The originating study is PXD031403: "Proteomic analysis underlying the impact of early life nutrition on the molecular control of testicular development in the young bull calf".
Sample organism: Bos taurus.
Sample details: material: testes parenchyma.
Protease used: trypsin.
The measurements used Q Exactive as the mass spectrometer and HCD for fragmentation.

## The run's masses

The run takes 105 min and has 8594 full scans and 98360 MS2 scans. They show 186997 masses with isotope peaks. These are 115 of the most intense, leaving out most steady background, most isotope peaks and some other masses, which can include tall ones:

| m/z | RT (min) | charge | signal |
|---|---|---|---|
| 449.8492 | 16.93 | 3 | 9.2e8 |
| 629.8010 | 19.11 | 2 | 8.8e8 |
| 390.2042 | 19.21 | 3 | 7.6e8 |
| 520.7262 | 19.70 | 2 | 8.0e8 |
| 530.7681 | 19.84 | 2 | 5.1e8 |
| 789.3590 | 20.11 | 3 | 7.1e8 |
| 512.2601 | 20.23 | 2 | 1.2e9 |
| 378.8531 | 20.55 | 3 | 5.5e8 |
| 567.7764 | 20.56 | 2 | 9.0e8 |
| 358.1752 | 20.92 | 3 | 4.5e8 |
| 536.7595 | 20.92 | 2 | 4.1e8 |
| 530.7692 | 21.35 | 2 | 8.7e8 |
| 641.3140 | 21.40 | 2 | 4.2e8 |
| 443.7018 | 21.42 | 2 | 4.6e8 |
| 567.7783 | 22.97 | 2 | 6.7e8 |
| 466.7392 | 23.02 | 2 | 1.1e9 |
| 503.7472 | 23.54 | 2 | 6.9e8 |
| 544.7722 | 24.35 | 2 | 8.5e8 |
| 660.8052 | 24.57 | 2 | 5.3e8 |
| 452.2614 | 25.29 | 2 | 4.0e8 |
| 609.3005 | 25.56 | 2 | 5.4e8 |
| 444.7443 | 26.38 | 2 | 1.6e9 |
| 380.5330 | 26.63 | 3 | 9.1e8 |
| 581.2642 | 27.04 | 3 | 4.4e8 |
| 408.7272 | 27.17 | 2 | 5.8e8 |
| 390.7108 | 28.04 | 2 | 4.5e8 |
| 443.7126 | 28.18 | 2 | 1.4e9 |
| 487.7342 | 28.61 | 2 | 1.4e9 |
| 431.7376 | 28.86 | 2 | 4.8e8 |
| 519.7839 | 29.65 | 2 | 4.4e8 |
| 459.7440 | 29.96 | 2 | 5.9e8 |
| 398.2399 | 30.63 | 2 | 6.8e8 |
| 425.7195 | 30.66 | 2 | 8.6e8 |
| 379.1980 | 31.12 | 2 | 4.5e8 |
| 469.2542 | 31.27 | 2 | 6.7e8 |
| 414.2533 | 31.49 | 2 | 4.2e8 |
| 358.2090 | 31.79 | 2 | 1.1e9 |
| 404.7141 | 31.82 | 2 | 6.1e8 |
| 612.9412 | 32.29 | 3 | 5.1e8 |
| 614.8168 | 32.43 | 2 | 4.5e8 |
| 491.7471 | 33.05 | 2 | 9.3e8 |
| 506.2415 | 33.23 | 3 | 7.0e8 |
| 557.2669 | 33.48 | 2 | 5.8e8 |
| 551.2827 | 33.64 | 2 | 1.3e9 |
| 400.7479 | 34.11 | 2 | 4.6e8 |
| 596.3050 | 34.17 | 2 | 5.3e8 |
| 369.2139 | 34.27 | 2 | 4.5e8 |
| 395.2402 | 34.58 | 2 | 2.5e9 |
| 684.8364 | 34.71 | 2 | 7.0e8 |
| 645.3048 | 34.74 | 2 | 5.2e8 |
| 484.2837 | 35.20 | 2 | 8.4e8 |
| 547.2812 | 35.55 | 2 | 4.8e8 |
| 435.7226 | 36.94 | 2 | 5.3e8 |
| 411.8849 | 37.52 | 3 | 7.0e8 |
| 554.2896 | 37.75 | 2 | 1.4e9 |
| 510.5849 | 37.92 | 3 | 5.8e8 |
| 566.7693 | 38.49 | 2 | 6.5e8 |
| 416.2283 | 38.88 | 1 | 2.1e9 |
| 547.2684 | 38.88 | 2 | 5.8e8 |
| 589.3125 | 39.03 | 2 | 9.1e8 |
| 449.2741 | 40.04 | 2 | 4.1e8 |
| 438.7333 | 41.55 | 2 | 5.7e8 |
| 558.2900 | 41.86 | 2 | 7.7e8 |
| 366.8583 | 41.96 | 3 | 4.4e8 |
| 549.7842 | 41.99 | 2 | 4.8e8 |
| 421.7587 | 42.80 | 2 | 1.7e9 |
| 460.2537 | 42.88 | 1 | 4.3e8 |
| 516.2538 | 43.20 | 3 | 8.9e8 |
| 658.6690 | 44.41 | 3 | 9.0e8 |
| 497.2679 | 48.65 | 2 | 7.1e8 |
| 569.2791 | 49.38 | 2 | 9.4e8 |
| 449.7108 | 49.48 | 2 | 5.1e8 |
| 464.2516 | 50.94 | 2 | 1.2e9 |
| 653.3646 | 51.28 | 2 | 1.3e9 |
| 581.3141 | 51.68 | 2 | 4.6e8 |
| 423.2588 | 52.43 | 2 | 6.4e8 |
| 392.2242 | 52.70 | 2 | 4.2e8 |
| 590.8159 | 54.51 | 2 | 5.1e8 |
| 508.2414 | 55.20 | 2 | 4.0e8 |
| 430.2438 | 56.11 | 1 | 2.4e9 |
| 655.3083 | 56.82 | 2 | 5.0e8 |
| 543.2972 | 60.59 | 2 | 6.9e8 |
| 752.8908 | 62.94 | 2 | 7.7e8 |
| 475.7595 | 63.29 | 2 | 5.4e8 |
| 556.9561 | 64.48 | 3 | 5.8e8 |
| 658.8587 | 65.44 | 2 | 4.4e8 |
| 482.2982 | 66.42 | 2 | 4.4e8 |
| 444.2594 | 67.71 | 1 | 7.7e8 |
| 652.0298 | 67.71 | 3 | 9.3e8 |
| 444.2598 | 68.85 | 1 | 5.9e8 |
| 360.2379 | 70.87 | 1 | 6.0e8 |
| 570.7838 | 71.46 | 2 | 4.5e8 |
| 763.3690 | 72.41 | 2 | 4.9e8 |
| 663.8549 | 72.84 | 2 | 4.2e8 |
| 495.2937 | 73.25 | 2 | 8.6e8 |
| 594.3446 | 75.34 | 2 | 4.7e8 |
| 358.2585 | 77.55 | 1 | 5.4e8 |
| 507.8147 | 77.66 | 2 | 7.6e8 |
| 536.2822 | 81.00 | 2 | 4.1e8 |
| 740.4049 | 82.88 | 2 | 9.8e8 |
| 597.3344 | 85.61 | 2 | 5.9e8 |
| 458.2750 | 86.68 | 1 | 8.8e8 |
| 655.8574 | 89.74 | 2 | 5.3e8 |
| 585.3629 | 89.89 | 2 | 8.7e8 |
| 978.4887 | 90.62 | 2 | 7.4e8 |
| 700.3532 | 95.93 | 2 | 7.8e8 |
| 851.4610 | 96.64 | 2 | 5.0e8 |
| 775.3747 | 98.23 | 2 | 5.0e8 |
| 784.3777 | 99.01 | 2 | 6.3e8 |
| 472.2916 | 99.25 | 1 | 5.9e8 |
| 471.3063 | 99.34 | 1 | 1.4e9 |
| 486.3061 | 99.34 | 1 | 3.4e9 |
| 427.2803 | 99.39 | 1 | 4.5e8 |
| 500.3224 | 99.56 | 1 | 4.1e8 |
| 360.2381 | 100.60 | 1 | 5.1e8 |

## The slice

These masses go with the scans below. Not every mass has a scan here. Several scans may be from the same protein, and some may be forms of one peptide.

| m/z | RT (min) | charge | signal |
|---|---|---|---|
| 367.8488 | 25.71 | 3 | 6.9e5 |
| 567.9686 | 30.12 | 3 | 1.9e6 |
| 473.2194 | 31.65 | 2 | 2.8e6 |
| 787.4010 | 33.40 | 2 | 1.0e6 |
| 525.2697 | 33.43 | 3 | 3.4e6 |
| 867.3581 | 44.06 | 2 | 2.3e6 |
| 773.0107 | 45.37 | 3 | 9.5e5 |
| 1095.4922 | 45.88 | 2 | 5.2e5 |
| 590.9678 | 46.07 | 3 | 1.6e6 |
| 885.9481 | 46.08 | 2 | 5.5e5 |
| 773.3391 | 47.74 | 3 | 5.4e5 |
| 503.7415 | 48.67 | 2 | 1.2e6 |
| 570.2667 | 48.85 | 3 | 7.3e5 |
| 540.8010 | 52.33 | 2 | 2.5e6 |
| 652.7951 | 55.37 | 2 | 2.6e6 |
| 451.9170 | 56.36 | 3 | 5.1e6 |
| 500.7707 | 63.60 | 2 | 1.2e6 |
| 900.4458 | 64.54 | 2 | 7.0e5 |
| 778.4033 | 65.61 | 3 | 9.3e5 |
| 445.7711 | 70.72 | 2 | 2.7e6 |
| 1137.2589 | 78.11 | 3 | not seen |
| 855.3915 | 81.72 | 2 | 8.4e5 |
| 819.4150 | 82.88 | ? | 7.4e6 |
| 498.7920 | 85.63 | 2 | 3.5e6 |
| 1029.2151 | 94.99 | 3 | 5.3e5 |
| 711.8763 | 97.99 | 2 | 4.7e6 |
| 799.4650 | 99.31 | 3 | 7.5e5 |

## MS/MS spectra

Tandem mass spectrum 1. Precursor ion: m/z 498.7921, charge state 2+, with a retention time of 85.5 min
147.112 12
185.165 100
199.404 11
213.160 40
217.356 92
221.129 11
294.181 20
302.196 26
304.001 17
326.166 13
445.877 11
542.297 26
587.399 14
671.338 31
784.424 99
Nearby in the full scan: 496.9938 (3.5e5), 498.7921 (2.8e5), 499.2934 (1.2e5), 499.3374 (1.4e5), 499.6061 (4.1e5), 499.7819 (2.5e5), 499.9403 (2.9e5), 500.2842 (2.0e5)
Assignments:
147.112 y1 +K
294.181 y2 +F
542.297 y4 +TF
671.338 y5 +E
784.424 y6 +I
213.160 b2 +VI
185.165 a2
Rank 1: VIIETFFK
Reliability: 0.99
Protein: Acyl-coenzyme A synthetase ACSM1, mitochondrial (ACSM1, Q9BEA2)

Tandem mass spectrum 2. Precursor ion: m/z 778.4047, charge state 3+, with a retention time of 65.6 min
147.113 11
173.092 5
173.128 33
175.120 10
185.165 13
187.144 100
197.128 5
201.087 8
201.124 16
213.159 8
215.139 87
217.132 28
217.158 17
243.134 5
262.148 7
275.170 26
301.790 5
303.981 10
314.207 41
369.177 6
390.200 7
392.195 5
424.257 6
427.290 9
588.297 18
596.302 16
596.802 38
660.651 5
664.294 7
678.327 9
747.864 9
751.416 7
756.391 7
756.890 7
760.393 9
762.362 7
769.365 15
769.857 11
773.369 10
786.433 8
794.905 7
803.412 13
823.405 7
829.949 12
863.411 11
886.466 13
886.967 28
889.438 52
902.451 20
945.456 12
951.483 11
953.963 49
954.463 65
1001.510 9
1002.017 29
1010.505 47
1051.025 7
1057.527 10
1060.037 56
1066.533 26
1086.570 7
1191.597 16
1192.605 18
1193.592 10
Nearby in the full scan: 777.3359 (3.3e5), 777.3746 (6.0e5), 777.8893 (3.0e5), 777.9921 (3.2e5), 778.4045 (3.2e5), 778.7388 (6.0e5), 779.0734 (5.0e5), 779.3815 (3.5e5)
Assignments:
147.113 y1 +K
275.170 y3 +GA
390.200 y4 +N[Deamidated]
588.297 y6 +PT
762.362 y8 +SS
863.411 y9 +T
803.412 y15^2+
889.438 y17^2+ +GD
953.963 y18^2+ +E
1010.505 y19^2+ +L
1060.037 y20^2+ +V
215.139 b2 +TI
314.207 b3 +V
427.290 b4 +L
786.433 b14^2+
829.949 b15^2+ +S
201.124 y2-NH3
794.905 y15-NH3^2+
945.456 y18-NH3^2+
1001.510 y19-H2O^2+
1051.025 y20-H2O^2+
197.128 b2-H2O
187.144 a2
185.165 int(IV-CO)
213.159 int(IV)
243.134 int(LE)
954.463 y18^2+ M+1
Rank 1: TIVLEGDQTRPFITSSPTN[Deamidated]GAK
Reliability: 0.98
Protein: Beta-mannosidase (MANBA, Q29444)

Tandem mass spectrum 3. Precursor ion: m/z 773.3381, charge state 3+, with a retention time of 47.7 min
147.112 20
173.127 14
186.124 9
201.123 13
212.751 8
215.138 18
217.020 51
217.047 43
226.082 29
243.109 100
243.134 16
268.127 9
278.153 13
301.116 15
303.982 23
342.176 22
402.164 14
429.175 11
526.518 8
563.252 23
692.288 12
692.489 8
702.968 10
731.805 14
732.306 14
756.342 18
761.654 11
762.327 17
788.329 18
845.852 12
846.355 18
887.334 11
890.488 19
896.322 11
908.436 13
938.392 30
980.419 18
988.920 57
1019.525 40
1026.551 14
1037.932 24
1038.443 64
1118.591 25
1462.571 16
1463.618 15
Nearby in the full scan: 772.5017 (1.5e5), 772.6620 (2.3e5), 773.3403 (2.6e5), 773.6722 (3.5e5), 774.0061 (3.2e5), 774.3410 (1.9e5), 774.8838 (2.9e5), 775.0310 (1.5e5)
Assignments: none
Rank 1: unknown

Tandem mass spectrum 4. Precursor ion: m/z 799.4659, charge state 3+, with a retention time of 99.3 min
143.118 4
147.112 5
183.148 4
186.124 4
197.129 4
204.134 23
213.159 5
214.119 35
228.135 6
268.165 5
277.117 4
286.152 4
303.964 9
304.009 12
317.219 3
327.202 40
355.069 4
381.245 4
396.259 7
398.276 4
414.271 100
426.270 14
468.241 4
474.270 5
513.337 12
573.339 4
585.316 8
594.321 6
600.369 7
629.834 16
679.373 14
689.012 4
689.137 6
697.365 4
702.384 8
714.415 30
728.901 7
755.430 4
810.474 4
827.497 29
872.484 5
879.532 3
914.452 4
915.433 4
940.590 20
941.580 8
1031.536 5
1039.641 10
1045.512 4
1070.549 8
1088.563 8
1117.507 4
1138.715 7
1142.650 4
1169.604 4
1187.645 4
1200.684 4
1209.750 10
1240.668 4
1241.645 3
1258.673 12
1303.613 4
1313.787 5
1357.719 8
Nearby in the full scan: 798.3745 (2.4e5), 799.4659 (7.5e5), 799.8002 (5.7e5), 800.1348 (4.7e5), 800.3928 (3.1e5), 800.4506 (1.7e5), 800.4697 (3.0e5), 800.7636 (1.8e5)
Assignments:
147.112 y1 +K
204.134 y2 +G
317.219 y3 +I
414.271 y4 +P
513.337 y5 +V
600.369 y6 +S
714.415 y7 +N
827.497 y8 +L
940.590 y9 +L
1039.641 y10 +V
1138.715 y11 +V
1209.750 y12 +A
214.119 b2 +VN
327.202 b3 +L
426.270 b4 +V
573.339 b5 +F
702.384 b6 +E
872.484 b8 +GI
1088.563 b10 +DT
1187.645 b11 +V
1258.673 b12 +A
1357.719 b13 +V
396.259 y4-H2O
810.474 y8-NH3
1070.549 b10-H2O
1169.604 b11-H2O
1240.668 b12-H2O
1241.645 b12-NH3
186.124 a2
398.276 a4
197.129 int(VP)
213.159 int(LV)
228.135 int(NL)
268.165 int(PIG)
277.117 int(FE)
474.270 int(NLVF)
Rank 1: VNLVFEGIDTVAVVLLNSVPIGK
Reliability: 0.99
Protein: Beta-mannosidase (MANBA, Q29444)

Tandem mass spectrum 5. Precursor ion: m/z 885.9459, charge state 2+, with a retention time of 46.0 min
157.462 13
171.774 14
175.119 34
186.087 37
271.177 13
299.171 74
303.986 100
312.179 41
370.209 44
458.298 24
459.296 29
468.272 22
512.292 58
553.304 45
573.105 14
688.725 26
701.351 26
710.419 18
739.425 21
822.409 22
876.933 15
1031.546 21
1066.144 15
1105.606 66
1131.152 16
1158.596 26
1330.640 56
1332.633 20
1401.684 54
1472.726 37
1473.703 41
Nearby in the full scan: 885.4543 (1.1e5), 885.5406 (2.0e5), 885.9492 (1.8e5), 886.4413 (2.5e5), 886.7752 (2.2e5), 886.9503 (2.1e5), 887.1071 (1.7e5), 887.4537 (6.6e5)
Assignments:
175.119 y1 +R
312.179 y2 +H
512.292 y4 +TV
739.425 y6 +NI
1158.596 y9 +QYQ
1330.640 y11 +GD
1401.684 y12 +A
701.351 y12^2+
1472.726 y13 +A
186.087 b2 +NA
299.171 b3 +L
370.209 b4 +A
271.177 a3
876.933 prec-H2O^2+
Rank 1: NALAAGDQYQNITVHR
Reliability: 0.99
Protein: X-ray repair cross-complementing protein 5 (XRCC5, A0AAA9T9H6)

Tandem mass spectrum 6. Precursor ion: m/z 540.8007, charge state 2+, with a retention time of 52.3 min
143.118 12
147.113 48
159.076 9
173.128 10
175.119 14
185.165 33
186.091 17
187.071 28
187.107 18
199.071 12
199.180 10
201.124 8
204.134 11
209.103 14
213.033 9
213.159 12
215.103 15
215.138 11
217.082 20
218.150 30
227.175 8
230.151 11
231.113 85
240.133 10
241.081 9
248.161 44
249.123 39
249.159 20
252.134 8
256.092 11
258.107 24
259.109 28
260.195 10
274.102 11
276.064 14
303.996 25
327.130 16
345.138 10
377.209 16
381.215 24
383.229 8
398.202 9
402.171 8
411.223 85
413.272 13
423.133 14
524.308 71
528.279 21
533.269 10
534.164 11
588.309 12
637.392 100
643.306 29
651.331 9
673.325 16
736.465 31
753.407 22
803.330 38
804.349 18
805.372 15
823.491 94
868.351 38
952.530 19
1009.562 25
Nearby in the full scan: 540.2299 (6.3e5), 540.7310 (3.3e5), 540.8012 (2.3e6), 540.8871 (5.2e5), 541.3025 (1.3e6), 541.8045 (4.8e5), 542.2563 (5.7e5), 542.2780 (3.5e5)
Assignments:
147.113 y1 +K
248.161 y2 +T
411.223 y3 +Y
524.308 y4 +L
637.392 y5 +L
736.465 y6 +V
823.491 y7 +S
952.530 y8 +E
1009.562 y9 +G
258.107 b3 +AGE
345.138 b4 +S
230.151 y2-H2O
327.130 b4-H2O
256.092 int(GES-H2O)
274.102 int(GES)
413.272 int(SVLL)
Rank 1: AGESVLLYTK
Reliability: 0.99
Protein: Beta-mannosidase (MANBA, Q29444)

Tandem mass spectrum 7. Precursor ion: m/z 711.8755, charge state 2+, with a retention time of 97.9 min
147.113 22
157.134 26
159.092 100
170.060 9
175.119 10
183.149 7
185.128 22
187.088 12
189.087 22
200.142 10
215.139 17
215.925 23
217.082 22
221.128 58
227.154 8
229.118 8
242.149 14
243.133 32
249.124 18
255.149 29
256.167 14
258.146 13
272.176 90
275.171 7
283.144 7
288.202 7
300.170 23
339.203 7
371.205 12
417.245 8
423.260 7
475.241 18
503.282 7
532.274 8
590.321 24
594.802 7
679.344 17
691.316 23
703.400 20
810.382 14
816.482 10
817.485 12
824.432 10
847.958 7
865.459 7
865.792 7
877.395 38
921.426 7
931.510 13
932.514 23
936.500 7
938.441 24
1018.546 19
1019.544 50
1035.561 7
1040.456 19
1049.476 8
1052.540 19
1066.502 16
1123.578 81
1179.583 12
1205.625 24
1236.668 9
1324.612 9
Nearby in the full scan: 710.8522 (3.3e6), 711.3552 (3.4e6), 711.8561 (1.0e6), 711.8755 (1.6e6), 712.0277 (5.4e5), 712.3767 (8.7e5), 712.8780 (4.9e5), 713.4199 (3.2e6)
Assignments:
147.113 y1 +K
423.260 y3 +YI
824.432 y6 +NWT
1052.540 y8 +LD
1123.578 y9 +A
1236.668 y10 +I
300.170 b2 +WI
371.205 b3 +A
272.176 a2
159.092 W immonium
Rank 1: WIALDNWTYIK
Reliability: 0.99
Protein: Beta-mannosidase (MANBA, Q29444)
Further peaks fit a co-eluting peptide: SEWSDLLSDLQK/2 at m/z 710.85, with b2 217.082, y2 275.171, y4 503.282, y6 703.400, y7 816.482, y8 931.510, y9 1018.546

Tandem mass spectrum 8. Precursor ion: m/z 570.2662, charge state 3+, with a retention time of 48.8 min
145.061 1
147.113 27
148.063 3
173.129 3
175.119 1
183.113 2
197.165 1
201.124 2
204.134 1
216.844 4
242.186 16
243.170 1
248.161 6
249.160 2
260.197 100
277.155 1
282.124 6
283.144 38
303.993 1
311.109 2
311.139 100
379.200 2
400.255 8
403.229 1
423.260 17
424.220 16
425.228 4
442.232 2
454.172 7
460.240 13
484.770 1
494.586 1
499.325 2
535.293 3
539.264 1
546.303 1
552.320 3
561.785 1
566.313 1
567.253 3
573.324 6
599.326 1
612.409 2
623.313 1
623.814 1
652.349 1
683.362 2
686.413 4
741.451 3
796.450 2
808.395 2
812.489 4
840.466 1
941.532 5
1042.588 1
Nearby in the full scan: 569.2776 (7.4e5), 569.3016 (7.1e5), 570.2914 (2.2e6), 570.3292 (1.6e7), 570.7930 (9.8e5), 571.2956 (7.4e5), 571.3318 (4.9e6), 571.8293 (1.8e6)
Assignments:
175.119 y1 +R
599.326 y5
840.466 y8 +GLA
652.349 y6-H2O
Rank 1: EM[Oxidation]TAM[Oxidation]C[Carbamidomethyl]LGLAHSLSR
Reliability: 0.60
Protein: Nucleolar protein 58 (NOP58, A0AAA9S0J8), if the peptide is right

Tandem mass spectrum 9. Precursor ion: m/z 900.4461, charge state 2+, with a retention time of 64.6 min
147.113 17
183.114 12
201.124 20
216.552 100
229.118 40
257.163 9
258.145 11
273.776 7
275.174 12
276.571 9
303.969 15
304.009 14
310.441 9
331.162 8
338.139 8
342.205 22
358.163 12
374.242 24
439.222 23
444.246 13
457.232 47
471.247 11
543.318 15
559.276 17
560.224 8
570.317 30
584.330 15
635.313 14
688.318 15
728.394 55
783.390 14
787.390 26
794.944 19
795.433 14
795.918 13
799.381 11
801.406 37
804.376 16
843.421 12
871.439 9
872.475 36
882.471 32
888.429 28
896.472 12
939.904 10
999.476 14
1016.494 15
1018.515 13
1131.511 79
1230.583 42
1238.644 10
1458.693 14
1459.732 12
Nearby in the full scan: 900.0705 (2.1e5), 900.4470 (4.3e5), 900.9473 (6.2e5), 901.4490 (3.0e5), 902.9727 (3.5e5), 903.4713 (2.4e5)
Assignments:
147.113 y1 +K
275.174 y2 +Q
374.242 y3 +V
728.394 y6 +PEQ
888.429 y7 +C[Carbamidomethyl]
1016.494 y8 +Q
1131.511 y9 +D
1230.583 y10 +V
1458.693 y12 +DL
229.118 b2 +EV
342.205 b3 +L
457.232 b4 +D
570.317 b5 +L
257.163 y2-H2O
258.145 y2-NH3
999.476 y8-NH3
439.222 b4-H2O
201.124 a2
Rank 1: EVLDLVDQC[Carbamidomethyl]PEQVQK
Reliability: 0.99
Protein: UMP-CMP kinase 2, mitochondrial (CMPK2, F1N2W6)

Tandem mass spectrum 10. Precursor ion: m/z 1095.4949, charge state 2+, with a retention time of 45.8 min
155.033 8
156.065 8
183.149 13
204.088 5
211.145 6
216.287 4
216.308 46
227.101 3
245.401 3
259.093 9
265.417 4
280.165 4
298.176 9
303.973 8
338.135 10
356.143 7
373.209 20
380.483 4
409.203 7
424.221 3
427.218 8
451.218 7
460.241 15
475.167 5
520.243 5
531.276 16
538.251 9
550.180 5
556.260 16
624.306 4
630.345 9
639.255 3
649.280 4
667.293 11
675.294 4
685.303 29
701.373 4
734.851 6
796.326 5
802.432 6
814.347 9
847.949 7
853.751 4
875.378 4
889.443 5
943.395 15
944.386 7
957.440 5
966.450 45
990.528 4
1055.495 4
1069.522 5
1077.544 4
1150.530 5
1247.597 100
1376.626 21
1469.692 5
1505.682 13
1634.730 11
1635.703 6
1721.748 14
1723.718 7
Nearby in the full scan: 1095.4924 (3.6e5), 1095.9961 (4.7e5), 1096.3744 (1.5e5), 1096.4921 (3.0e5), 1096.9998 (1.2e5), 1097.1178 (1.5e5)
Assignments:
373.209 y3 +PEK
460.241 y4 +S
531.276 y5 +A
630.345 y6 +V
701.373 y7 +A
802.432 y8 +T
990.528 y10 +TS
1150.530 y11 +C[Carbamidomethyl]
1247.597 y12 +P
624.306 y12^2+
1376.626 y13 +E
1505.682 y14 +E
1634.730 y15 +E
1721.748 y16 +S
966.450 y18^2+ +PL
259.093 b2 +EE
356.143 b3 +P
556.260 b5 +LS
685.303 b6 +E
814.347 b7 +E
943.395 b8 +E
957.440 y18-H2O^2+
338.135 b3-H2O
451.218 b4-H2O
538.251 b5-H2O
667.293 b6-H2O
796.326 b7-H2O
183.149 int(PL-CO)
211.145 int(PL)
227.101 int(EP)
280.165 int(PLS-H2O)
298.176 int(PLS)
427.218 int(EPLS)
475.167 int(SEEE)
Rank 1: EEPLSEEEPC[Carbamidomethyl]TSTAVASPEK
Reliability: 0.99
Protein: Nucleolar protein 58 (NOP58, A0AAA9S0J8)

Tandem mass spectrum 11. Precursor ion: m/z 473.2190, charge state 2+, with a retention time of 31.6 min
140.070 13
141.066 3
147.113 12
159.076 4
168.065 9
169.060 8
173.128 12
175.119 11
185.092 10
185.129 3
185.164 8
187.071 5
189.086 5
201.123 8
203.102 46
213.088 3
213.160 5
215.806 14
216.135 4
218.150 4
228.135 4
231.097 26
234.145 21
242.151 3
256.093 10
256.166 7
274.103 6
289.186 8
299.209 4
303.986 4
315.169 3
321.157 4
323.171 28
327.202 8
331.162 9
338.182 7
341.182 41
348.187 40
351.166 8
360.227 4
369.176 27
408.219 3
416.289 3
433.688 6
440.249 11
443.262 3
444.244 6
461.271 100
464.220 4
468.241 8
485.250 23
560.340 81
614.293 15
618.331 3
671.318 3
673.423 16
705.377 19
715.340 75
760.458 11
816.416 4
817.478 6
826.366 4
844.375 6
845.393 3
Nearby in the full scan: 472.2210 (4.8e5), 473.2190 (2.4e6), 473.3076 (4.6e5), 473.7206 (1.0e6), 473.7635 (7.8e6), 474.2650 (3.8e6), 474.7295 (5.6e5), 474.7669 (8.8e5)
Assignments:
175.119 y1 +R
338.182 y2 +Y
485.250 y3 +F
614.293 y4 +E
715.340 y5 +T
844.375 y6 +E
231.097 b2 +TE
321.157 y2-NH3
826.366 y6-H2O
213.088 b2-H2O
203.102 a2
Rank 1: TETEFYR
Reliability: 0.99
Protein: Beta-mannosidase (MANBA, Q29444)

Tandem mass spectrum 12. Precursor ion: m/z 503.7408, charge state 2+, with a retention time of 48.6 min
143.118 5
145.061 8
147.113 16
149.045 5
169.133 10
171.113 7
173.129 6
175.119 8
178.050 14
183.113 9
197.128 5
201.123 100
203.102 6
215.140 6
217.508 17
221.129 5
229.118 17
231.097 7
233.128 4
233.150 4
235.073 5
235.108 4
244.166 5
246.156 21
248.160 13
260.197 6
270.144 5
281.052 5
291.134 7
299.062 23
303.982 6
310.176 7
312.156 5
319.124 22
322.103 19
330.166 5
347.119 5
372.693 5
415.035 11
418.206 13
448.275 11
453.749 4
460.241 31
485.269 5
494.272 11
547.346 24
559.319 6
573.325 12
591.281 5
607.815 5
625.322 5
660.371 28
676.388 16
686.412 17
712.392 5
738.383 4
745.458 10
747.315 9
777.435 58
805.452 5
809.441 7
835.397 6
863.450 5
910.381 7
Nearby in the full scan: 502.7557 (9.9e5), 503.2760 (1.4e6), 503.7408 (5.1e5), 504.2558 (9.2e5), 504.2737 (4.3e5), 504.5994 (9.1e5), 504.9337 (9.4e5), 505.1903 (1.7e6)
Assignments:
175.119 y1 +R
246.156 y2 +A
559.319 y5 +VVD
660.371 y6 +T
347.119 b2 +C[Carbamidomethyl]W
319.124 a2
Rank 1: C[Carbamidomethyl]WTVVDAR
Reliability: 0.90
Protein: X-ray repair cross-complementing protein 5 (XRCC5, A0AAA9T9H6)

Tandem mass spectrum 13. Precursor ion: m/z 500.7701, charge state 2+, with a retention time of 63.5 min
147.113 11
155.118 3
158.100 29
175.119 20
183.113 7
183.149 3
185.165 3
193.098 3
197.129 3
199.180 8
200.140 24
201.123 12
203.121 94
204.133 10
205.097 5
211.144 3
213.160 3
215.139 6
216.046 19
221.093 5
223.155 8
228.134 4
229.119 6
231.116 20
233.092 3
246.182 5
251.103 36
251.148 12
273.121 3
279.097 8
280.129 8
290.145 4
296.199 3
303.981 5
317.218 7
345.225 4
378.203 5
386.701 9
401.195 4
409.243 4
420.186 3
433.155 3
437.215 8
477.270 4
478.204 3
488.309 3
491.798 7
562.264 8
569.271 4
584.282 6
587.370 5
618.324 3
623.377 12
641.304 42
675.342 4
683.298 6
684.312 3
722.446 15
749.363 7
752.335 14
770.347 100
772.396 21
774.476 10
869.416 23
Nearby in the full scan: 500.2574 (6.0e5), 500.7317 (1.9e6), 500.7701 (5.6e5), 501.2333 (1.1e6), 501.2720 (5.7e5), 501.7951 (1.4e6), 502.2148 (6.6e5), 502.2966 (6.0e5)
Assignments:
147.113 y1 +K
246.182 y2 +V
409.243 y3 +Y
623.377 y5 +TL
722.446 y6 +V
279.097 b2 +DY
251.103 a2
Rank 1: DYVTLYVK
Reliability: 0.90
Protein: Beta-mannosidase (MANBA, Q29444)
Further peaks fit a co-eluting peptide: MVEGFFDR/2 at m/z 500.73, with y1 175.119, b2 231.116, y2 290.145, y3 437.215, y4 584.282, y5 641.304, y6 770.347, y7 869.416

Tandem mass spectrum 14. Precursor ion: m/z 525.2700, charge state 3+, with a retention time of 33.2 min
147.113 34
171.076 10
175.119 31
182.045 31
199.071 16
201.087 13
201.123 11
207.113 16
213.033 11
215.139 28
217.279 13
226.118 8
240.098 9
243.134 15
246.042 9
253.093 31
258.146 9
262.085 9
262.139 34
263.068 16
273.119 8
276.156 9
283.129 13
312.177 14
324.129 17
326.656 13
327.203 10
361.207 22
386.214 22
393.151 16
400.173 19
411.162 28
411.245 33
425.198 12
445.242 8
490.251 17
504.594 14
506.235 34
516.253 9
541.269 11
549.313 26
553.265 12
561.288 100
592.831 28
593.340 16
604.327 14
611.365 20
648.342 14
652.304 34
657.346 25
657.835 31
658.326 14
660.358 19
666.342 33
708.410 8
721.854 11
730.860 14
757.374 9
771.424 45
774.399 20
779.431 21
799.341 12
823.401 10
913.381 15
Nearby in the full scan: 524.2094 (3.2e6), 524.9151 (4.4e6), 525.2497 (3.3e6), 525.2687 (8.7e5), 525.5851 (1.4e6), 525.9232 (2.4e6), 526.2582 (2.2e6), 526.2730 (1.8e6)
Assignments:
147.113 y1 +K
276.156 y2 +E
666.342 y11^2+
730.860 y12^2+ +E
243.134 b2 +IE
258.146 y2-H2O
657.835 y11-NH3^2+
721.854 y12-H2O^2+
215.139 a2
Rank 1: IEQVDKEDEVIEK
Reliability: 0.90
Protein: Nucleolar protein 58 (NOP58, A0AAA9S0J8)

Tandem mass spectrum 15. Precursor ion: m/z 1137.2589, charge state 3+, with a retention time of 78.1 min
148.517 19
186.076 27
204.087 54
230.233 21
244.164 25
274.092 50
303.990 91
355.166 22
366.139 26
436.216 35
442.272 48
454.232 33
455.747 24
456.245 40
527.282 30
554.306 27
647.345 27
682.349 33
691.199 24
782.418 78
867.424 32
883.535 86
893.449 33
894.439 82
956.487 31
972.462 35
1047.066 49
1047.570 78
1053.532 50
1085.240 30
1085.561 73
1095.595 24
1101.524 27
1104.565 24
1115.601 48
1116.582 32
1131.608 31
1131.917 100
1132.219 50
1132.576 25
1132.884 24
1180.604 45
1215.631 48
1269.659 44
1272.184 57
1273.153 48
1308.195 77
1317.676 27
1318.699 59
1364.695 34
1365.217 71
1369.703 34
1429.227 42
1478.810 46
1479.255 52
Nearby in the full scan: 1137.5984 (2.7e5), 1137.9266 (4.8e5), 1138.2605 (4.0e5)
Assignments:
883.535 y8
442.272 y8^2+
1095.595 y10 +PD
1269.659 y12 +SS
1047.066 y21^2+
1115.601 y22^2+ +H
1215.631 y24^2+ +AE
1272.184 y25^2+ +L
1364.695 y27^2+ +NA
1429.227 y28^2+ +E
454.232 b5
682.349 b7 +VE
867.424 b9 +NA
1180.604 b12 +LAE
436.216 b5-H2O
1047.570 y21^2+ M+1
Rank 1: VGPAEVENALAEHPAVAESAVVSSPDPVRGEVVK
Reliability: 0.90
Protein: Acyl-coenzyme A synthetase ACSM1, mitochondrial (ACSM1, Q9BEA2)

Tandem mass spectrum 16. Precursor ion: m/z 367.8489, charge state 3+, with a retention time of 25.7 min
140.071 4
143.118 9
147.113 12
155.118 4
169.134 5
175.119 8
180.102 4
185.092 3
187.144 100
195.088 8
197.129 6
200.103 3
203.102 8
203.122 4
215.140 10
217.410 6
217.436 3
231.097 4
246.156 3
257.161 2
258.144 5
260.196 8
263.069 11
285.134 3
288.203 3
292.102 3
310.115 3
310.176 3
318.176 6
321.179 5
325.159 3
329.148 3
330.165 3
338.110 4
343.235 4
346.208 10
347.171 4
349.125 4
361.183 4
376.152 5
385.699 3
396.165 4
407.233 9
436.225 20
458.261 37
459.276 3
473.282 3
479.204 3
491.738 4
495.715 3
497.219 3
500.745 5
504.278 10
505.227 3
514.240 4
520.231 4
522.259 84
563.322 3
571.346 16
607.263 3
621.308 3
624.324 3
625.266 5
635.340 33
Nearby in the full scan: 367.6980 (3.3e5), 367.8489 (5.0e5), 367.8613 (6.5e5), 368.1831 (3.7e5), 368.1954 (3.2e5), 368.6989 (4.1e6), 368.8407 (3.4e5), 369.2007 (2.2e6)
Assignments:
175.119 y1 +R
321.179 y4^2+ +FYR
385.699 y5^2+ +E
436.225 y6^2+ +T
500.745 y7^2+ +E
231.097 b2 +TE
624.324 y4-NH3
491.738 y7-H2O^2+
203.102 a2
Rank 1: TETEFYRR
Reliability: 0.90
Protein: Beta-mannosidase (MANBA, Q29444)

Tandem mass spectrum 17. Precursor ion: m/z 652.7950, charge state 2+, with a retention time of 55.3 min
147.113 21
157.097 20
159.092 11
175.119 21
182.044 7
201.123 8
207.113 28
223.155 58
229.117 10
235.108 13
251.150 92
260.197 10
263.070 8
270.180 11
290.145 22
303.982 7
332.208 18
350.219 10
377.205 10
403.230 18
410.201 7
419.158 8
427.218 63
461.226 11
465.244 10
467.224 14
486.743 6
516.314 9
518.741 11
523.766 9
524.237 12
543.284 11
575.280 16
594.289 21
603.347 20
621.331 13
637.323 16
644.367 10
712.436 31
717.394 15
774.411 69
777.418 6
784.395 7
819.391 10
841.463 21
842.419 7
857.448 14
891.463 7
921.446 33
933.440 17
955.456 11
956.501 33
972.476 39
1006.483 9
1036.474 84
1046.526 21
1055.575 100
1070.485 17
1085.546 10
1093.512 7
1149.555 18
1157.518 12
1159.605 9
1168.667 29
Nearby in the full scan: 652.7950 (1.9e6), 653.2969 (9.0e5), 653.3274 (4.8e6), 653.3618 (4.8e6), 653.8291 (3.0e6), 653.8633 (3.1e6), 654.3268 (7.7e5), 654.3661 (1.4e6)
Assignments:
147.113 y1 +K
377.205 y3 +TE
524.237 y4 +M[Oxidation]
637.323 y5 +L
784.395 y6 +F
955.456 y8 +NG
1070.485 y9 +D
1157.518 y10 +S
235.108 b2 +FS
777.418 y7-CH4SO
891.463 y8-CH4SO
1006.483 y9-CH4SO
1093.512 y10-CH4SO
207.113 a2
Rank 1: FSDNGFLM[Oxidation]TEK
Reliability: 0.90
Protein: Beta-mannosidase (MANBA, Q29444)
Further peaks fit a co-eluting peptide: HLVDEPQNLIK/2 at m/z 653.36, with b2 251.150, y2 260.197, b3 350.219, b4 465.244, b5 594.289, y6 712.436, b8 933.440, y8 956.501, b9 1046.526, y9 1055.575, b10 1159.605, y10 1168.667

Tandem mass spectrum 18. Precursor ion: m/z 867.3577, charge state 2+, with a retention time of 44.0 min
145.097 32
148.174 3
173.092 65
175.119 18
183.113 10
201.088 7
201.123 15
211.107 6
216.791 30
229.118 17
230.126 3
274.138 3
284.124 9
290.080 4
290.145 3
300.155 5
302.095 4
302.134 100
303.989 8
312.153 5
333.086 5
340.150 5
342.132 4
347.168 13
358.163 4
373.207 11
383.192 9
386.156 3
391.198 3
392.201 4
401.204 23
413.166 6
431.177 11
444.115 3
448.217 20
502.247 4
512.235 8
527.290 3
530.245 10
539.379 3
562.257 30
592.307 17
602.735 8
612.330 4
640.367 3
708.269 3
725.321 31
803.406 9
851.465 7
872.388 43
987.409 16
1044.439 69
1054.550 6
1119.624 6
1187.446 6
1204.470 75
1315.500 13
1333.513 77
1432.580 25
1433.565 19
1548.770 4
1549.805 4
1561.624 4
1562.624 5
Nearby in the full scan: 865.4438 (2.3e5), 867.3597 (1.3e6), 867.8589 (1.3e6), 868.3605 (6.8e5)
Assignments:
175.119 y1 +R
290.145 y2 +D
347.168 y3 +G
448.217 y4 +T
562.257 y5 +N
725.321 y6 +Y
872.388 y7 +F
987.409 y8 +D
1044.439 y9 +G
1204.470 y10 +C[Carbamidomethyl]
602.735 y10^2+
1333.513 y11 +E
1432.580 y12 +V
1561.624 y13 +E
173.092 b2 +TA
302.134 b3 +E
401.204 b4 +V
530.245 b5 +E
1187.446 y10-NH3
1315.500 y11-H2O
284.124 b3-H2O
383.192 b4-H2O
512.235 b5-H2O
145.097 a2
274.138 a3
373.207 a4
502.247 a5
201.088 int(AE)
201.123 int(EV-CO)
211.107 int(EV-H2O)
229.118 int(EV)
290.080 int(EC[Carbamidomethyl])
300.155 int(AEV)
333.086 int(C[Carbamidomethyl]GD)
340.150 int(EVE-H2O)
358.163 int(EVE)
1562.624 y13 M+1
Rank 1: TAEVEC[Carbamidomethyl]GDFYNTGDR
Reliability: 0.99
Protein: Acyl-coenzyme A synthetase ACSM1, mitochondrial (ACSM1, Q9BEA2)

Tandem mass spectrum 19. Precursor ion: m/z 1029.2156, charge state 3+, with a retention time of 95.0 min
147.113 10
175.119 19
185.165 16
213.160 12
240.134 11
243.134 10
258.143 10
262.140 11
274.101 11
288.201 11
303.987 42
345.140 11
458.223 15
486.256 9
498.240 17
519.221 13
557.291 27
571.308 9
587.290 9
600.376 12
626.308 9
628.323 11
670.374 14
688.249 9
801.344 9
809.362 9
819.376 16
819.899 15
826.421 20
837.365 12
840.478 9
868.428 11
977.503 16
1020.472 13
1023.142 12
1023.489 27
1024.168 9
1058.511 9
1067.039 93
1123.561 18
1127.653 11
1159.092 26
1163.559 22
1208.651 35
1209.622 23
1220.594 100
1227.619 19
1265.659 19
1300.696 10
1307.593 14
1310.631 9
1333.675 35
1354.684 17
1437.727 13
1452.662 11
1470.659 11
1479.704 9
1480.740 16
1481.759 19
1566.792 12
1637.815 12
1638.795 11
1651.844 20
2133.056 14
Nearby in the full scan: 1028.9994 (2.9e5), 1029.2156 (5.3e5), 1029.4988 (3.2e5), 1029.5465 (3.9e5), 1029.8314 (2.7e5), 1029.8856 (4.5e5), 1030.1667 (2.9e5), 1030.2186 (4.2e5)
Assignments:
175.119 y1 +R
498.240 y4 +HGE
626.308 y5 +Q
868.428 y7 +EL
1310.631 y11
1566.792 y13 +QQ
2133.056 y18
1067.039 y18^2+
1123.561 y19^2+ +I
1159.092 y20^2+ +A
1208.651 y21^2+ +V
1300.696 y23^2+ +AI
213.160 b2 +LV
486.256 b5 +SGE
557.291 b6 +A
670.374 b7 +I
840.478 b9 +VA
1058.511 y18-NH3^2+
185.165 a2
345.140 int(SGEA)
Rank 1: LVSGEAIVAIPELNIQQTNNIELQHGER
Reliability: 0.90
Protein: Beta-mannosidase (MANBA, Q29444)

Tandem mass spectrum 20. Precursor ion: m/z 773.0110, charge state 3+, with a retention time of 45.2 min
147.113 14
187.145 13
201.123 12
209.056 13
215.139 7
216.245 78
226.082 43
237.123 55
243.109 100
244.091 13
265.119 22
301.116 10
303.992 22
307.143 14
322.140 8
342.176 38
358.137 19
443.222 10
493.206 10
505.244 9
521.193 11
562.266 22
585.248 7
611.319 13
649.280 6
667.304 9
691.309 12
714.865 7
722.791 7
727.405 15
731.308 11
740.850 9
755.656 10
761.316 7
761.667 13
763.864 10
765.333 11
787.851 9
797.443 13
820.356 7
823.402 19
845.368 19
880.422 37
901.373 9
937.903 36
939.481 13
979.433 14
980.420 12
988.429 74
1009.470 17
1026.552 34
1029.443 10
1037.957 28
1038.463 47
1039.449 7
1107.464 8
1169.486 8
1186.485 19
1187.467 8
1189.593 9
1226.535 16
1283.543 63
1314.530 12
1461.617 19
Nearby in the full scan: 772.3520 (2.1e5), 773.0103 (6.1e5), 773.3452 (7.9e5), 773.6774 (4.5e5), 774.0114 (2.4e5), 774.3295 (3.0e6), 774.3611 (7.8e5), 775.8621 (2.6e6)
Assignments:
147.113 y1 +K
307.143 y2 +C[Carbamidomethyl]
505.244 y4 +PT
562.266 y5 +G
691.309 y6 +E
820.356 y7 +E
1186.485 y10 +DNH
1314.530 y11 +Q
1461.617 y12 +F
731.308 y12^2+
787.851 y13^2+ +I
845.368 y14^2+ +D
937.903 y16^2+ +GQ
988.429 y17^2+ +T
1037.957 y18^2+ +V
243.109 b2 +NQ
342.176 b3 +V
443.222 b4 +T
722.791 y12-NH3^2+
979.433 y17-H2O^2+
1029.443 y18-NH3^2+
226.082 b2-NH3
201.123 int(VT)
244.091 int(QD)
301.116 int(GQD)
358.137 int(QDN)
1038.463 y18^2+ M+1
Rank 1: NQVTGQDIFQDNHEEGPTC[Carbamidomethyl]K
Reliability: 0.99
Protein: X-ray repair cross-complementing protein 5 (XRCC5, A0AAA9T9H6)

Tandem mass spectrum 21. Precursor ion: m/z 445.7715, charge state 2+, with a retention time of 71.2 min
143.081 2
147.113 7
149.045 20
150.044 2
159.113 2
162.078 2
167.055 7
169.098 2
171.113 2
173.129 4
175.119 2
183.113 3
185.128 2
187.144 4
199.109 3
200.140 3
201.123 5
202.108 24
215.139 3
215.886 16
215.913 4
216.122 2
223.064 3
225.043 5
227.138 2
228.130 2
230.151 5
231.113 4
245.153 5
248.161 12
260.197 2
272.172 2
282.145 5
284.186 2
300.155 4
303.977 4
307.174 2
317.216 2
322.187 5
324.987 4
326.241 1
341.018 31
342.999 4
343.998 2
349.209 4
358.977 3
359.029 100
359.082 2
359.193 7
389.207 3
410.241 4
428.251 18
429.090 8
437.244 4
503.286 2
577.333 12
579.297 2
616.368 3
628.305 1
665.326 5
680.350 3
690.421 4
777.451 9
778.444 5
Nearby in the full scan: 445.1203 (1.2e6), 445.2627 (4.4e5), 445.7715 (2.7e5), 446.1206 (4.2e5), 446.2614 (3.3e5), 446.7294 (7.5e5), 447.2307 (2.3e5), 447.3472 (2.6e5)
Assignments:
147.113 y1 +K
260.197 y2 +L
317.216 y3 +G
577.333 y5 +PY
690.421 y6 +L
777.451 y7 +S
201.123 b2 +LS
183.113 b2-H2O
173.129 a2
Rank 1: LSLPYGLK
Reliability: 0.90
Protein: PHD finger protein 1 (PHF1, E1BBS1)

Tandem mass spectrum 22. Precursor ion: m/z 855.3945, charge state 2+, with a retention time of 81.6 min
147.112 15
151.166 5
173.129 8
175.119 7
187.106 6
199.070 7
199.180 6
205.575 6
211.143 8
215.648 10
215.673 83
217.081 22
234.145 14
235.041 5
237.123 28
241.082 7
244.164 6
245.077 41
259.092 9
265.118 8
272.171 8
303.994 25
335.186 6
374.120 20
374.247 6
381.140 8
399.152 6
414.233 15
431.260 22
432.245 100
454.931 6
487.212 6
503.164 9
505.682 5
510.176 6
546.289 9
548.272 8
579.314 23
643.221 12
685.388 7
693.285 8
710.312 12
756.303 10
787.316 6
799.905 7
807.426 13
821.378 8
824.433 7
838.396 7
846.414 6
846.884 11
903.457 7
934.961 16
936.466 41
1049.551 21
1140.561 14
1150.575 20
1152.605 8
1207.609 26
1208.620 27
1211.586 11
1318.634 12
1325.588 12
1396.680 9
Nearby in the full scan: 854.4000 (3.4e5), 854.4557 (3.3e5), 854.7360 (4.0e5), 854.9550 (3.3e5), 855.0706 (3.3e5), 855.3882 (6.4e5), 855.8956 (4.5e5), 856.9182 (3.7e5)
Assignments:
147.112 y1 +K
234.145 y2 +S
432.245 y4 +PT
579.314 y5 +F
807.426 y7 +DL
936.466 y8 +E
1049.551 y9 +I
245.077 b2 +DE
374.120 b3 +E
503.164 b4 +E
414.233 y4-H2O
643.221 b6-H2O
756.303 b7-H2O
217.081 a2
846.884 prec-NH3^2+
241.082 int(EE-H2O)
259.092 int(EE)
Rank 1: DEEEGTIEDLFPTSK
Reliability: 0.99
Protein: X-ray repair cross-complementing protein 5 (XRCC5, A0AAA9T9H6)

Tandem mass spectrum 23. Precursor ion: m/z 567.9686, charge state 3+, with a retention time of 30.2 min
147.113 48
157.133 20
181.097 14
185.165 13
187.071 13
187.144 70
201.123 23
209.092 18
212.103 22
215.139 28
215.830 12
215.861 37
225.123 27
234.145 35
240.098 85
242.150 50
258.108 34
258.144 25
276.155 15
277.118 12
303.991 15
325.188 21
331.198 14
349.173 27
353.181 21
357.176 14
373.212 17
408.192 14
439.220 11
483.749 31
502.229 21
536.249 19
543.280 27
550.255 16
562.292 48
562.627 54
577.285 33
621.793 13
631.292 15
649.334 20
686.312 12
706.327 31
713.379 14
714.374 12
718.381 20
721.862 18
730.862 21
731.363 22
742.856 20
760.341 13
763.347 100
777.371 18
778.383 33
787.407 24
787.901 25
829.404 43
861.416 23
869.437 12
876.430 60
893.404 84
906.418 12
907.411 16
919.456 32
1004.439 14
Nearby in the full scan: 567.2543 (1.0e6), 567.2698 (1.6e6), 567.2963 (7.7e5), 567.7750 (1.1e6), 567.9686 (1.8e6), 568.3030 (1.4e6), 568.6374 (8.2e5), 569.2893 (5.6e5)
Against scan 14, this peptide measures about 128.10 Da heavier. The peaks in common include scan 14's y1, y2 and y12^2+.
Assignments:
147.113 y1 +K
276.155 y2 +E
861.416 y7
730.862 y12^2+
787.407 y13^2+ +I
713.379 b6
543.280 b9^2+ +KED
778.383 b13^2+
258.144 y2-H2O
714.374 y6-H2O
721.862 y12-H2O^2+
562.292 prec-NH3^3+
562.627 prec-NH3^3+ M+1
731.363 y12^2+ M+1
Rank 1: KIEQVDKEDEVIEK
Reliability: 0.99
Protein: Nucleolar protein 58 (NOP58, A0AAA9S0J8)
Further peaks fit a co-eluting peptide: EQLGEDIDSK/2 at m/z 567.27, with y2 234.145, b2 258.108, y3 349.173, y5 577.285, y6 706.327, y7 763.347, y8 876.430

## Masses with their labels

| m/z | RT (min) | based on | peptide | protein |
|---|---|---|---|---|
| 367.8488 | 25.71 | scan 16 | TETEFYRR | MANBA |
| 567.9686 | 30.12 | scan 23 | KIEQVDKEDEVIEK | NOP58 |
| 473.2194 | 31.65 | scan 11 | TETEFYR | MANBA |
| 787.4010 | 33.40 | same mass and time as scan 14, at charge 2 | IEQVDKEDEVIEK | NOP58 |
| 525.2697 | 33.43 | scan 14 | IEQVDKEDEVIEK | NOP58 |
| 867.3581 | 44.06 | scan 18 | TAEVEC[Carbamidomethyl]GDFYNTGDR | ACSM1 |
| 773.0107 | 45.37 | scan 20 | NQVTGQDIFQDNHEEGPTC[Carbamidomethyl]K | XRCC5 |
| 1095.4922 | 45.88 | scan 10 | EEPLSEEEPC[Carbamidomethyl]TSTAVASPEK | NOP58 |
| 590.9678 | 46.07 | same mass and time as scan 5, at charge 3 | NALAAGDQYQNITVHR | XRCC5 |
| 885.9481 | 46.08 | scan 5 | NALAAGDQYQNITVHR | XRCC5 |
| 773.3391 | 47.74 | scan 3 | not assigned | - |
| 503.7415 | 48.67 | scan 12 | C[Carbamidomethyl]WTVVDAR | XRCC5 |
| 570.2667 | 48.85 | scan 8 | EM[Oxidation]TAM[Oxidation]C[Carbamidomethyl]LGLAHSLSR (uncertain) | NOP58, if the peptide is right |
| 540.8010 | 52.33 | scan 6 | AGESVLLYTK | MANBA |
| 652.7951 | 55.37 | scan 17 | FSDNGFLM[Oxidation]TEK | MANBA |
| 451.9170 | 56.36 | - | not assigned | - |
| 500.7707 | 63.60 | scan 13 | DYVTLYVK | MANBA |
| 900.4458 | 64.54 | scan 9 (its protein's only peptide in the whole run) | EVLDLVDQC[Carbamidomethyl]PEQVQK | CMPK2 (rests on one peptide) |
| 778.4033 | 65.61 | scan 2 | TIVLEGDQTRPFITSSPTN[Deamidated]GAK | MANBA |
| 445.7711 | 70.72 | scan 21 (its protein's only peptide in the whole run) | LSLPYGLK | PHF1 (rests on one peptide) |
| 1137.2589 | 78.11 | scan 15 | VGPAEVENALAEHPAVAESAVVSSPDPVRGEVVK | ACSM1 |
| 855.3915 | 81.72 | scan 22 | DEEEGTIEDLFPTSK | XRCC5 |
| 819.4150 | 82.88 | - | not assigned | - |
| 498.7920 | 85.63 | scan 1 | VIIETFFK | ACSM1 |
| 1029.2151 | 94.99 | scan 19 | LVSGEAIVAIPELNIQQTNNIELQHGER | MANBA |
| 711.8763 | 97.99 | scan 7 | WIALDNWTYIK | MANBA |
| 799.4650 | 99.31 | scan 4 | VNLVFEGIDTVAVVLLNSVPIGK | MANBA |

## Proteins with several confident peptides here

- Scans 1, 15 and 18: 3 peptides of Acyl-coenzyme A synthetase ACSM1, mitochondrial (ACSM1, Q9BEA2). These scans cover residues 301-308, 439-453 and 479-512 of its 577 residues.
- Scans 2, 4, 6, 7, 11, 13, 16, 17 and 19: 9 peptides of Beta-mannosidase (MANBA, Q29444). These scans cover residues 72-82, 96-118, 246-273, 480-487, 491-512, 632-639, 743-752 and 839-849 of its 879 residues.
- Scans 5, 12, 20 and 22: 4 peptides of X-ray repair cross-complementing protein 5 (XRCC5, A0AAA9T9H6). These scans cover residues 66-81, 275-282, 467-481 and 547-566 of its 783 residues.
- Scans 10, 14 and 23: 3 peptides of Nucleolar protein 58 (NOP58, A0AAA9S0J8). These scans cover residues 461-474 and 525-544 of its 556 residues. Scan 8 may belong here too.